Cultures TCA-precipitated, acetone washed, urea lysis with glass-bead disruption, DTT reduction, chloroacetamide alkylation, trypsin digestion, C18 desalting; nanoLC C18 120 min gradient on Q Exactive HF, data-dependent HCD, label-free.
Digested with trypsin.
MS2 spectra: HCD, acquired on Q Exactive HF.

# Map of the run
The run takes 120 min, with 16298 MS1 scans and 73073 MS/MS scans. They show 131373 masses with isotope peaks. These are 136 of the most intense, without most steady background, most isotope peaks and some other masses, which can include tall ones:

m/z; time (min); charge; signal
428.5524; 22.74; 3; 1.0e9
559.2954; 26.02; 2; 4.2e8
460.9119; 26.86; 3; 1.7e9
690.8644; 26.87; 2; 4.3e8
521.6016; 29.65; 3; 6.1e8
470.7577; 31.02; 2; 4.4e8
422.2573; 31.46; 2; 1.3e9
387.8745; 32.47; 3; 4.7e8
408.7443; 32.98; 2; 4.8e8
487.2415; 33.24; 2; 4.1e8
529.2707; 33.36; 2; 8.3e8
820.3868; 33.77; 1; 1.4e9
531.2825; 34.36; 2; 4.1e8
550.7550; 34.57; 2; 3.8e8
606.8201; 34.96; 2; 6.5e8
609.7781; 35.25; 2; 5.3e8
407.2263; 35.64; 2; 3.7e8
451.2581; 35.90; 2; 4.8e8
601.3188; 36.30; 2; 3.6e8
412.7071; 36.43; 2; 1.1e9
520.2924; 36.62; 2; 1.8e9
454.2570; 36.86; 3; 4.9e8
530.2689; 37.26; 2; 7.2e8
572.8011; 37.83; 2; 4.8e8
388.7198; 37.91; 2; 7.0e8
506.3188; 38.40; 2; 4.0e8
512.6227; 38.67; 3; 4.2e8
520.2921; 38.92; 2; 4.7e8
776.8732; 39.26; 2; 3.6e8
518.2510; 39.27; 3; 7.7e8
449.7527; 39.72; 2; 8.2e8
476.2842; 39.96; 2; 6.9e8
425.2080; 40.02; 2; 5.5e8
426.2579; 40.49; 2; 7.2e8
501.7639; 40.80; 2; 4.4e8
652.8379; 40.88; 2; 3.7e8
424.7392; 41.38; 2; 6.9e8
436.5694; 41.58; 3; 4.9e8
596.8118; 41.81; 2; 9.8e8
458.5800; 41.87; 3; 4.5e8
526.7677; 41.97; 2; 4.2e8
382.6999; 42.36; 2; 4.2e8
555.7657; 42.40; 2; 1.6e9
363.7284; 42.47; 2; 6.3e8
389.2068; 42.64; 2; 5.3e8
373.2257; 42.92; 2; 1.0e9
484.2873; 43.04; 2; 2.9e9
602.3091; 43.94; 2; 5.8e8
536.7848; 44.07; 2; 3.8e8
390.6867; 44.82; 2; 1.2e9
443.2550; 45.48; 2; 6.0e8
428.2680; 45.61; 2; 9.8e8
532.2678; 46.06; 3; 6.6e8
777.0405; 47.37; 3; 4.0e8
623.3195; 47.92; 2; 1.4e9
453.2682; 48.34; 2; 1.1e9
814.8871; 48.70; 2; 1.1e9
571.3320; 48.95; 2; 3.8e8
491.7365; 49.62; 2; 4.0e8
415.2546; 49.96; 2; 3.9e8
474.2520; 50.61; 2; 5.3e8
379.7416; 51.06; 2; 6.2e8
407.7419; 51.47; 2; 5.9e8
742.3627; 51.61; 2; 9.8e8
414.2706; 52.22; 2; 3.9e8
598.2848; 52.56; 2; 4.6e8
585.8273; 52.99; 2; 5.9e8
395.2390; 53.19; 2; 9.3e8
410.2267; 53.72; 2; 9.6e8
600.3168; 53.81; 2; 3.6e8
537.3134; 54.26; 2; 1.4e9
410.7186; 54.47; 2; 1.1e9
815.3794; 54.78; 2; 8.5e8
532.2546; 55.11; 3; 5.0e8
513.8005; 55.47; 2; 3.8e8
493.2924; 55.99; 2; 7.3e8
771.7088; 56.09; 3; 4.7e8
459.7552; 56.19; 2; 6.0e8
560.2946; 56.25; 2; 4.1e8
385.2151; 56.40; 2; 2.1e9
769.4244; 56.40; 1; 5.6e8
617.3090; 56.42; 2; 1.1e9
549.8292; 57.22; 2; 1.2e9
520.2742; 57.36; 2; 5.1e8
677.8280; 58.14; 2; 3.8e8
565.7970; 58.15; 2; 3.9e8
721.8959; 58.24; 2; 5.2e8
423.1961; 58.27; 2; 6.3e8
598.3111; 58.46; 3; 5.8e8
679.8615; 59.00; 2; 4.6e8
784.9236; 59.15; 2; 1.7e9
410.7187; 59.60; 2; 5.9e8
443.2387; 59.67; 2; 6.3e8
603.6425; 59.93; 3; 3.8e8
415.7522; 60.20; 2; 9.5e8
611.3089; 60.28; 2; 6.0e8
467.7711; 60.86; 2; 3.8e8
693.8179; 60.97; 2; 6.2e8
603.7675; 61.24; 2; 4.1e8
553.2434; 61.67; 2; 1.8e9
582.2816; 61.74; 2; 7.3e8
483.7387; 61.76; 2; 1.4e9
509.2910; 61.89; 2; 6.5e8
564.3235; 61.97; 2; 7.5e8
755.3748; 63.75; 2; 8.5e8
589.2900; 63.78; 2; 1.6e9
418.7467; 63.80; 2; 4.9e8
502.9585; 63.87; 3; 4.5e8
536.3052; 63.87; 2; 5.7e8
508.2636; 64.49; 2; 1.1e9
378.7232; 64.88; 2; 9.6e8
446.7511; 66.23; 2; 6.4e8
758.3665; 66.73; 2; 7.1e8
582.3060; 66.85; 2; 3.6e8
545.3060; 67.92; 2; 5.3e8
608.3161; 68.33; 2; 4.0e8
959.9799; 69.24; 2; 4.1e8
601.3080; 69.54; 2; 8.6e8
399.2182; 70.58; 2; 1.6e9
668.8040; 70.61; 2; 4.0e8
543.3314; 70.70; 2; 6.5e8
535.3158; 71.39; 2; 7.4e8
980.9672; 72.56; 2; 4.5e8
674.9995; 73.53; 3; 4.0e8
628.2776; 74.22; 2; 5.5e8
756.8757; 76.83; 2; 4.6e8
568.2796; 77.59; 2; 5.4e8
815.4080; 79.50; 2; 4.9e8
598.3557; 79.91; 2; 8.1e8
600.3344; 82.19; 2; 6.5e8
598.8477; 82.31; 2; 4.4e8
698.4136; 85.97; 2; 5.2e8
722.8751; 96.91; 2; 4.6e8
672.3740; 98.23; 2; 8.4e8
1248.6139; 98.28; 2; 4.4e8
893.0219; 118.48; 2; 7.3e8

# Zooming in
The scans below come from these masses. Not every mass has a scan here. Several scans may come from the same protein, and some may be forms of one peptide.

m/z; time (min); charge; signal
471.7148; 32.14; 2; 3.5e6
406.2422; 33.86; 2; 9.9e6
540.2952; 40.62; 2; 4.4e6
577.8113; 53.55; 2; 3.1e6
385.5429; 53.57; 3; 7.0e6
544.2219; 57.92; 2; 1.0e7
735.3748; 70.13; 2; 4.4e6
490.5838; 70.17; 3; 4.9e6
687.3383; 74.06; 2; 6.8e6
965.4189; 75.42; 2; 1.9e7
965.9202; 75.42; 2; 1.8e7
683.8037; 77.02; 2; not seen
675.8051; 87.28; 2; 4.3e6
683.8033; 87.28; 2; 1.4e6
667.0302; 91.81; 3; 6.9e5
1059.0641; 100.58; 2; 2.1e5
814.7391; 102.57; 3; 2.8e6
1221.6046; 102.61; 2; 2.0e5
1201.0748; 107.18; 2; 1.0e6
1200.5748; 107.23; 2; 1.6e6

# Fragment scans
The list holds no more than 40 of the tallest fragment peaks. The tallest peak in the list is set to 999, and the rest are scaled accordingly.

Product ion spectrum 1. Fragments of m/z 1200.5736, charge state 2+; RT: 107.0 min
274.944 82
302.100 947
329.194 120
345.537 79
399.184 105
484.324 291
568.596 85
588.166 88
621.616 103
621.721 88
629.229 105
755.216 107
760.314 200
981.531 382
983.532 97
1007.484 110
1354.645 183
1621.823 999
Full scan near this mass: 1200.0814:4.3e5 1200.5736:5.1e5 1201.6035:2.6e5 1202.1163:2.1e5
Best hit: TDMETSIPGIYAIGDTIEYPGR at M+1 - low
Peak identities:
329.194 y_3
760.314 b_7-H2O
1007.484 y_9
1354.645 y_12
1621.823 y_15

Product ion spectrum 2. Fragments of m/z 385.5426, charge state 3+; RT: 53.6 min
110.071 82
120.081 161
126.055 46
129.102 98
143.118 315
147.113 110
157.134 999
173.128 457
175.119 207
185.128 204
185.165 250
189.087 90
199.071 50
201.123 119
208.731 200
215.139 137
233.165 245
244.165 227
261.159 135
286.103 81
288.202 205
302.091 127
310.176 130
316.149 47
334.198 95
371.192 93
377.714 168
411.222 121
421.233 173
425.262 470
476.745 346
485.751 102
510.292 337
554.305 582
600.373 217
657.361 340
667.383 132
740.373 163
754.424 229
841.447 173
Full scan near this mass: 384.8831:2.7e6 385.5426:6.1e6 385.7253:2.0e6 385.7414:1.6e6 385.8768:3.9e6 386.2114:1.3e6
Best hit: ALESSIEHLR - high
Peak identities:
110.071 immonium H
157.134 a_2
173.128 int(SI-CO)
175.119 y_1
185.128 b_2
201.123 int(SI)
288.202 y_2
334.198 y_5^2+
377.714 y_6^2+
421.233 y_7^2+
425.262 y_3
476.745 y_8-H2O^2+
485.751 y_8^2+
554.305 y_4
667.383 y_5
754.424 y_6
841.447 y_7

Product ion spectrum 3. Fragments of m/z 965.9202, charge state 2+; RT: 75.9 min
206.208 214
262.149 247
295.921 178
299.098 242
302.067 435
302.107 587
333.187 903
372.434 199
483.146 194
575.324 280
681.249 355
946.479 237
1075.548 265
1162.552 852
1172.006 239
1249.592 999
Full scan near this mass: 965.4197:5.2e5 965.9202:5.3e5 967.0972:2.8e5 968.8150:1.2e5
Best hit: DNSSNYSSEELEEIASR at M+1 - fairly high
Peak identities:
262.149 y_2
299.098 b_3-H2O
333.187 y_3
575.324 y_5
681.249 b_6
946.479 y_8
1075.548 y_9
1162.552 y_10
1249.592 y_11

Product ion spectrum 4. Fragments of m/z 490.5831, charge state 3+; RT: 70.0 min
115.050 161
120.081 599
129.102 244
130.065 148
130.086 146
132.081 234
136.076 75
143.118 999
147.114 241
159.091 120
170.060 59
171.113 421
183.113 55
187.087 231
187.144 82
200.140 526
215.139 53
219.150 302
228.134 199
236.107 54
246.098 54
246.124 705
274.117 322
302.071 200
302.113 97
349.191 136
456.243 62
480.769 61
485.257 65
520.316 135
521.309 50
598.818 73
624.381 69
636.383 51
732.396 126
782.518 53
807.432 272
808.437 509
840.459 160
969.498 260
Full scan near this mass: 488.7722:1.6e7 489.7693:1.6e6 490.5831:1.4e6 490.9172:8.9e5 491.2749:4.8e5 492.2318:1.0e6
Best hit: SWNIETDHNLIK - high
Peak identities:
129.102 y_1-H2O
130.086 y_1-NH3
147.114 y_1
159.091 immonium W
187.144 y_3^2+
246.124 a_2
274.117 b_2
485.257 y_8^2+
598.818 y_10^2+
624.381 y_5
840.459 y_7
969.498 y_8

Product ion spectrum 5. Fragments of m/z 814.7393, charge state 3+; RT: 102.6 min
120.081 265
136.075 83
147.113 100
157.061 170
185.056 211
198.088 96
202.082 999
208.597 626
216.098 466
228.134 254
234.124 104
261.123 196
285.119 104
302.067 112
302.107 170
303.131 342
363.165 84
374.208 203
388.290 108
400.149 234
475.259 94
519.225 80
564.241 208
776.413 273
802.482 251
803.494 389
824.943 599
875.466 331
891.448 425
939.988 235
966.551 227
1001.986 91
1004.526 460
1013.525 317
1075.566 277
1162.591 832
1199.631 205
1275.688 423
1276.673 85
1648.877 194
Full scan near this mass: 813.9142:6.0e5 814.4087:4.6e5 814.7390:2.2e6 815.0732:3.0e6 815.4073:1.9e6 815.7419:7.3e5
Best hit: SNTNFETPYLISALDSADDKIK - high
Peak identities:
120.081 immonium F
136.075 immonium Y
147.113 y_1
185.056 b_2-NH3
198.088 int(NT-H2O)
202.082 b_2
216.098 int(NT)
261.123 int(PY)
285.119 b_3-H2O
303.131 b_3
363.165 int(TNF)
374.208 int(PYL)
388.290 y_3
400.149 b_4-NH3
564.241 b_5
776.413 y_7
824.943 y_15^2+
875.466 y_16^2+
891.448 y_8
939.988 y_17^2+
1004.526 y_9
1013.525 y_18^2+
1075.566 y_10
1162.591 y_11
1275.688 y_12
1648.877 y_15

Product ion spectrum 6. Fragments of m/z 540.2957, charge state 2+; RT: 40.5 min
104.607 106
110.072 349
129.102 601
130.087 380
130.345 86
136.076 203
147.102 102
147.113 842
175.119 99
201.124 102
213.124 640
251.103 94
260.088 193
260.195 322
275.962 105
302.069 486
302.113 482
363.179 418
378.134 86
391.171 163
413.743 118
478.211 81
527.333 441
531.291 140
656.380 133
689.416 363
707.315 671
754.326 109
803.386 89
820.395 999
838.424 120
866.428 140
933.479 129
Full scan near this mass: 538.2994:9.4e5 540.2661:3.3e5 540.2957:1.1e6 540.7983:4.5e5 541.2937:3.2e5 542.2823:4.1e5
Best hit: (-17.03)-QAAHSTQLIK - high
Peak identities:
110.072 immonium H
129.102 y_1-H2O
130.087 y_1-NH3
147.113 y_1
260.195 y_2
363.179 a_4
391.171 b_4
413.743 y_7^2+
478.211 b_5
531.291 prec-H2O^2+
689.416 y_6
707.315 b_7
820.395 b_8
933.479 b_9

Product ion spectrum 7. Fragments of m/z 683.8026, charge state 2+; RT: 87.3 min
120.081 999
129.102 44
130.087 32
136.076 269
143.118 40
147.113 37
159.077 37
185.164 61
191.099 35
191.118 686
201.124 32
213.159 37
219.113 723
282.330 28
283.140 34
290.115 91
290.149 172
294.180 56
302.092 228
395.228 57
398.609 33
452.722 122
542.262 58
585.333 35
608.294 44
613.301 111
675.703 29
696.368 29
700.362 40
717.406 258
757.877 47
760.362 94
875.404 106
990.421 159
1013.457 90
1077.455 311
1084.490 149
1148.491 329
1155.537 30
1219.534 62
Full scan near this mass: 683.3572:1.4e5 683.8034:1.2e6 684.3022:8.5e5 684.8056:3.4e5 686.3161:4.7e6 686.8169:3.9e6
Best hit: FAASDDFAM(+15.99)TFK - high
Peak identities:
120.081 immonium F
129.102 y_1-H2O
130.087 y_1-NH3
147.113 y_1
159.077 int(AS)
191.118 a_2
219.113 b_2
290.149 b_3
294.180 y_2
395.228 y_3
542.262 y_4
613.301 y_5
696.368 y_6-CH4SO
760.362 y_6
875.404 y_7
990.421 y_8
1013.457 y_9-CH4SO
1077.455 y_9
1084.490 y_10-CH4SO
1148.491 y_10
1155.537 y_11-CH4SO
1219.534 y_11

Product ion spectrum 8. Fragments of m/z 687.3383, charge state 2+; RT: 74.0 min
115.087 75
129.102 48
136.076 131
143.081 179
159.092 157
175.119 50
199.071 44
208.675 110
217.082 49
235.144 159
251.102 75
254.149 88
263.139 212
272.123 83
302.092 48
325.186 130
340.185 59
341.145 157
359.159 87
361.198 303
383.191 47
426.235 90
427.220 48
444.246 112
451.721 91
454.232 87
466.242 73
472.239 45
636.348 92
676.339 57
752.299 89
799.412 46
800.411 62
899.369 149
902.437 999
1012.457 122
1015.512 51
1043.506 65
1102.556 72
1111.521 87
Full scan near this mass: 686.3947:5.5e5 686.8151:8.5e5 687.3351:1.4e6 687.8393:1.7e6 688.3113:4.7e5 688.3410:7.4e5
Best hit: unassigned

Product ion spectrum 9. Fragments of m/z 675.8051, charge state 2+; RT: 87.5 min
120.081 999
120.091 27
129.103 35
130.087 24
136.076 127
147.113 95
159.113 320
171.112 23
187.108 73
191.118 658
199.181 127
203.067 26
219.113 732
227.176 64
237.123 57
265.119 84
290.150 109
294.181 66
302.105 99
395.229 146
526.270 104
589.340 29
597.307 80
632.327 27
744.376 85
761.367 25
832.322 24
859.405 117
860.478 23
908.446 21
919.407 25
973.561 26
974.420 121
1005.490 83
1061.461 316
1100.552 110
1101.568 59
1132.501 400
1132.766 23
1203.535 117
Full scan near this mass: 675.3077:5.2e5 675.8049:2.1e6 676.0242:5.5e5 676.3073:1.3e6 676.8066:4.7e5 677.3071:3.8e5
Relative to scan 7, the neutral mass is about 15.99 Da lighter. The peaks in common include that scan's b_2, b_3, y_1, y_2 and y_3. Shifted by that mass: scan 7's y_4 to 526.270, y_5 to 597.307, y_6 to 744.376, y_7 to 859.405, y_8 to 974.420.
Best hit: FAASDDFAMTFK - high
Peak identities:
120.081 immonium F
129.103 y_1-H2O
130.087 y_1-NH3
147.113 y_1
191.118 a_2
203.067 int(SD)
219.113 b_2
290.150 b_3
294.181 y_2
395.229 y_3
526.270 y_4
597.307 y_5
744.376 y_6
859.405 y_7
974.420 y_8
1061.461 y_9
1132.501 y_10
1203.535 y_11

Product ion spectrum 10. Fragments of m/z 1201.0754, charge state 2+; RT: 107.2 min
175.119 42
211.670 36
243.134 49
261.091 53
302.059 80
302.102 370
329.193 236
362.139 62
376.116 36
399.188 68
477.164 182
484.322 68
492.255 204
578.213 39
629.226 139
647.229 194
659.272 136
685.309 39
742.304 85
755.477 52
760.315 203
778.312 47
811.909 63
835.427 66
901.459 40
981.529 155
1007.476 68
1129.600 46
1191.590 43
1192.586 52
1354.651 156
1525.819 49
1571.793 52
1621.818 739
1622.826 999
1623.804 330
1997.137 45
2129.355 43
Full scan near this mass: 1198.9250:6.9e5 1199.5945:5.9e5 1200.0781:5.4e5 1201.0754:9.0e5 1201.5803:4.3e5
Best hit: TDMETSIPGIYAIGDTIEYPGR at M+2 - fairly high
Peak identities:
175.119 y_1
243.134 int(IE)
261.091 int(ME)
329.193 y_3
362.139 int(MET)
376.116 int(DME)
477.164 b_4
492.255 y_4
578.213 b_5
647.229 b_6-H2O
760.315 b_7-H2O
835.427 y_7
1007.476 y_9
1191.590 y_11
1192.586 y_11 isotope
1354.651 y_12
1621.818 y_15
1622.826 y_15 isotope

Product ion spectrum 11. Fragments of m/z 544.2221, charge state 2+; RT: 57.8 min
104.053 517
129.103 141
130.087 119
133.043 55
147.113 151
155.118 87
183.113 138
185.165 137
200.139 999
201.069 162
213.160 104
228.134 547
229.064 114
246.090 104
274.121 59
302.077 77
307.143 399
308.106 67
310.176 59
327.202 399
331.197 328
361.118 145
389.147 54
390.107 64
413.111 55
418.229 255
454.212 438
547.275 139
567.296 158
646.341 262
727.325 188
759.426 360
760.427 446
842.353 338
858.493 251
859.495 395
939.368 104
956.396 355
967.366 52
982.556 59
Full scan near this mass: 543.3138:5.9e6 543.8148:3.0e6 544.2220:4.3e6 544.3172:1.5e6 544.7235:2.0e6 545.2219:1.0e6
Best hit: MNDC(+57.02)IFC(+57.02)K - high
Peak identities:
104.053 immonium M
129.103 y_1-H2O
130.087 y_1-NH3
133.043 immonium C(cam)
147.113 y_1
229.064 b_2-NH3
246.090 b_2
307.143 y_2
361.118 b_3
389.147 int(DC(+57.02)I)
390.107 int(NDC(+57.02))
454.212 y_3
567.296 y_4
727.325 y_5
842.353 y_6
939.368 y_7-NH3
956.396 y_7
Probable second peptide in the scan: NLVIVESPSK, charge 2, m/z 543.31; its peaks: b_2 228.134, b_3 327.202, y_3 331.197, y_4 418.229, y_5 547.275, y_6 646.341, y_7 759.426, y_8 858.493

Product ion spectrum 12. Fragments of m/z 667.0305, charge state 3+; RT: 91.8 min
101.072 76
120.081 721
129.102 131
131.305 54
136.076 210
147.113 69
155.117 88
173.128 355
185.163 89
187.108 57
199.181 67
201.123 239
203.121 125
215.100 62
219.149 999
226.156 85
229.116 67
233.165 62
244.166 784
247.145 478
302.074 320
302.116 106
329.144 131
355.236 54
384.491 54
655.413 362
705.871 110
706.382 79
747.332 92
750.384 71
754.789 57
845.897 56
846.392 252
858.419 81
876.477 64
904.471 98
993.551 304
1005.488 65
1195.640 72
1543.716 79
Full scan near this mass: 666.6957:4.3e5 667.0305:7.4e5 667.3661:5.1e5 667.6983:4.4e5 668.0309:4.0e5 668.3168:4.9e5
Best hit: VFLDISQTTPGHTLMIPK at M+1 - fairly high
Peak identities:
101.072 immonium Q
120.081 immonium F
129.102 y_1-H2O
147.113 y_1
173.128 int(IS-CO)
201.123 int(IS)
219.149 a_2
226.156 y_2-H2O
229.116 int(LD)
244.166 y_2
247.145 b_2
705.871 y_13^2+
876.477 y_16^2+
904.471 b_8
993.551 y_9
1195.640 y_11

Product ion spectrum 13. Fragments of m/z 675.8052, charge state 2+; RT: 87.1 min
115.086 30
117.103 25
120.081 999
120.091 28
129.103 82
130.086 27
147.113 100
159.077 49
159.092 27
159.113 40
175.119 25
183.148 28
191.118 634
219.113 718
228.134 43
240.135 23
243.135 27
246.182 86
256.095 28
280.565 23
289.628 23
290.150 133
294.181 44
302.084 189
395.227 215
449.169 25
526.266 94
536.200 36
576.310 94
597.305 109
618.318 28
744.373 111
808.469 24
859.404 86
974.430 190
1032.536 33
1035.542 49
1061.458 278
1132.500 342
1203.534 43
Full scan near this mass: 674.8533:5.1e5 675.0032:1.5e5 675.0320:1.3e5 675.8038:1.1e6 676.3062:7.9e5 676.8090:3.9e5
The same precursor as scan 9 and at about the same time. The peaks in common include that scan's y_4, y_5, y_6, y_7, y_8, y_9, y_10 and y_11.
Best hit: FAASDDFAMTFK - high
Peak identities:
120.081 immonium F
129.103 y_1-H2O
130.086 y_1-NH3
147.113 y_1
159.077 int(AS)
191.118 a_2
219.113 b_2
290.150 b_3
294.181 y_2
395.227 y_3
449.169 int(DDFA)
526.266 y_4
597.305 y_5
744.373 y_6
859.404 y_7
974.430 y_8
1061.458 y_9
1132.500 y_10
1203.534 y_11

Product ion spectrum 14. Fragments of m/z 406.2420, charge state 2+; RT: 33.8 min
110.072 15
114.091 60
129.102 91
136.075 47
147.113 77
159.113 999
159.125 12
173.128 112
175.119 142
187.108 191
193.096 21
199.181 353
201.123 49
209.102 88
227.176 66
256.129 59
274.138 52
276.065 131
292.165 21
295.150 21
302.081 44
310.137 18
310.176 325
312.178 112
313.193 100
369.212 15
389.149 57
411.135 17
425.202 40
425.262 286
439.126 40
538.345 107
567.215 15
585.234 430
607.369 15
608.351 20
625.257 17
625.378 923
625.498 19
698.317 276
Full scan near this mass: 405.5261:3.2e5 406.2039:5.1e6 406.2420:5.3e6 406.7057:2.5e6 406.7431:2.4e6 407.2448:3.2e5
Best hit: SVSIIHR - high
Peak identities:
110.072 immonium H
159.113 a_2
173.128 int(SI-CO)
175.119 y_1
187.108 b_2
199.181 int(II-CO)
201.123 int(SI)
227.176 int(II)
256.129 b_3-H2O
274.138 b_3
295.150 y_2-NH3
312.178 y_2
313.193 y_5^2+
369.212 b_4-H2O
425.262 y_3
538.345 y_4
607.369 y_5-H2O
608.351 y_5-NH3
625.378 y_5

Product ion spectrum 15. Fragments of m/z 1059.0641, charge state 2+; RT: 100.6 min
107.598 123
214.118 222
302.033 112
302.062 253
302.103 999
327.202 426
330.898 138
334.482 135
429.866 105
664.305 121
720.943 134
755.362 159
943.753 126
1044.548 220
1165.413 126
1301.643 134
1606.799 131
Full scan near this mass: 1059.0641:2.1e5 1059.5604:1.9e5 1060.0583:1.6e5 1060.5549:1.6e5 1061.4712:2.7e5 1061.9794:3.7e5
Best hit: VNLIATGFGEAPIAVNSAMNK - fairly high
Peak identities:
214.118 b_2
327.202 b_3
664.305 y_6
1044.548 y_10
1301.643 y_13

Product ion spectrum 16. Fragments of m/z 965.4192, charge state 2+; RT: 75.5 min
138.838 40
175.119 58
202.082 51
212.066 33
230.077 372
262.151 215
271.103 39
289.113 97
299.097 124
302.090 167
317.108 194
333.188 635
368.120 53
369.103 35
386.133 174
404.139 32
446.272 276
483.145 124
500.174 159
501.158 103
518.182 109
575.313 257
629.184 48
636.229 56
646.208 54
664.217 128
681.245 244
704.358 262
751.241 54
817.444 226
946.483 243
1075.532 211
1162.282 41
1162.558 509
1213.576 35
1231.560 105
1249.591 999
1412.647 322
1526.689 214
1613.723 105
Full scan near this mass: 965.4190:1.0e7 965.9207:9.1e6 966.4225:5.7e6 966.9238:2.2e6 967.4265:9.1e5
Best hit: DNSSNYSSEELEEIASR - high
Peak identities:
175.119 y_1
202.082 a_2
212.066 b_2-H2O
230.077 b_2
262.151 y_2
289.113 a_3
299.097 b_3-H2O
317.108 b_3
333.188 y_3
386.133 b_4-H2O
404.139 b_4
446.272 y_4
500.174 b_5-H2O
501.158 b_5-NH3
518.182 b_5
575.313 y_5
664.217 b_6-NH3
681.245 b_6
704.358 y_6
817.444 y_7
946.483 y_8
1075.532 y_9
1162.558 y_10
1249.591 y_11
1412.647 y_12
1526.689 y_13
1613.723 y_14

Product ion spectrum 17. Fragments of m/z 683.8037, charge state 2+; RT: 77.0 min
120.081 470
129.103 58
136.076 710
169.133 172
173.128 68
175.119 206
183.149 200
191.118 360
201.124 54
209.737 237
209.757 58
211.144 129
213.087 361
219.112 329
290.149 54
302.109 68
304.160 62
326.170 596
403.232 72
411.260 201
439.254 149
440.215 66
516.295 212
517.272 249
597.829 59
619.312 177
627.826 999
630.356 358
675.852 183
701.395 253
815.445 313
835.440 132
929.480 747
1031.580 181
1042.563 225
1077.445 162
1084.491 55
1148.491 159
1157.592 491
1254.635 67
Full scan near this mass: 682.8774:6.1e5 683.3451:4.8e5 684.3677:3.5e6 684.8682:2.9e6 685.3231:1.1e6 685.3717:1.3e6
Same precursor as scan 7, but 10 min earlier. Shared peaks include that scan's b_2, b_3, y_9 and y_10.
Best hit: FAASDDFAM(+15.99)TFK - low
Peak identities:
120.081 immonium F
129.103 y_1-H2O
191.118 a_2
219.112 b_2
290.149 b_3
1077.445 y_9
1084.491 y_10-CH4SO
1148.491 y_10
Probable second peptide in the scan: LPDINNALNVER, charge 2, m/z 684.37; its peaks: y_1 175.119, b_2 211.144, y_2 304.160, b_3 326.170, y_3 403.232, b_4 439.254, y_4 517.272, y_5 630.356, y_6 701.395, y_8 929.480, y_9 1042.563, y_10 1157.592

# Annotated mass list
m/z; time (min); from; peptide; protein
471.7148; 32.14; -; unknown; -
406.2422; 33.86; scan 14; SVSIIHR; Ferredoxin--NADP reductase (A0A3Q8CM92)
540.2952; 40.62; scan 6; (-17.03)-QAAHSTQLIK; Ferredoxin--NADP reductase (A0A3Q8CM92)
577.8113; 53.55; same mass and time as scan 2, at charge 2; ALESSIEHLR; Ferredoxin--NADP reductase (A0A3Q8CM92)
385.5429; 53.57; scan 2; ALESSIEHLR; Ferredoxin--NADP reductase (A0A3Q8CM92)
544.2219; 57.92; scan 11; MNDC(+57.02)IFC(+57.02)K; HIT family protein (A0A3S6QQ05)
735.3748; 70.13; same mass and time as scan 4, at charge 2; SWNIETDHNLIK; Ferredoxin--NADP reductase (A0A3Q8CM92)
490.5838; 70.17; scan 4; SWNIETDHNLIK; Ferredoxin--NADP reductase (A0A3Q8CM92)
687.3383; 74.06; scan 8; unknown; -
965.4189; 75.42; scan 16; DNSSNYSSEELEEIASR; HIT family protein (A0A3S6QQ05)
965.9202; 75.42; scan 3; DNSSNYSSEELEEIASR at M+1; HIT family protein (A0A3S6QQ05)
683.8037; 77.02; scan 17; FAASDDFAM(+15.99)TFK (uncertain); HIT family protein (A0A3S6QQ05), if the peptide is right
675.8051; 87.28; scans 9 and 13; FAASDDFAMTFK; HIT family protein (A0A3S6QQ05)
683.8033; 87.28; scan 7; FAASDDFAM(+15.99)TFK; HIT family protein (A0A3S6QQ05)
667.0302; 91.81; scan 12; VFLDISQTTPGHTLMIPK at M+1; HIT family protein (A0A3S6QQ05)
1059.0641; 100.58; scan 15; VNLIATGFGEAPIAVNSAMNK; Ferredoxin--NADP reductase (A0A3Q8CM92)
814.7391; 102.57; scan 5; SNTNFETPYLISALDSADDKIK; Ferredoxin--NADP reductase (A0A3Q8CM92)
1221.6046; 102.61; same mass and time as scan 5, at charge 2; SNTNFETPYLISALDSADDKIK; Ferredoxin--NADP reductase (A0A3Q8CM92)
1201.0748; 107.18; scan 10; TDMETSIPGIYAIGDTIEYPGR at M+2; Ferredoxin--NADP reductase (A0A3Q8CM92)
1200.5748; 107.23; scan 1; TDMETSIPGIYAIGDTIEYPGR at M+1 (uncertain); Ferredoxin--NADP reductase (A0A3Q8CM92), if the peptide is right

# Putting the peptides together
- Scans 2, 4, 5, 6, 10, 14 and 15: 7 peptides of Ferredoxin--NADP reductase (BSQ49_08185, A0A3Q8CM92, Liquorilactobacillus hordei). These scans cover residues 177-183, 189-198, 200-221, 255-266, 269-311 and 318-327 of its 333 residues. Scan 1 may belong here too.
- Scans 3, 7, 9, 11, 12, 13 and 16: 4 peptides of HIT family protein (BSQ49_07985, A0A3S6QQ05, Liquorilactobacillus hordei). These scans cover residues 1-8, 27-44 and 107-135 of its 142 residues. Scan 17 may belong here too.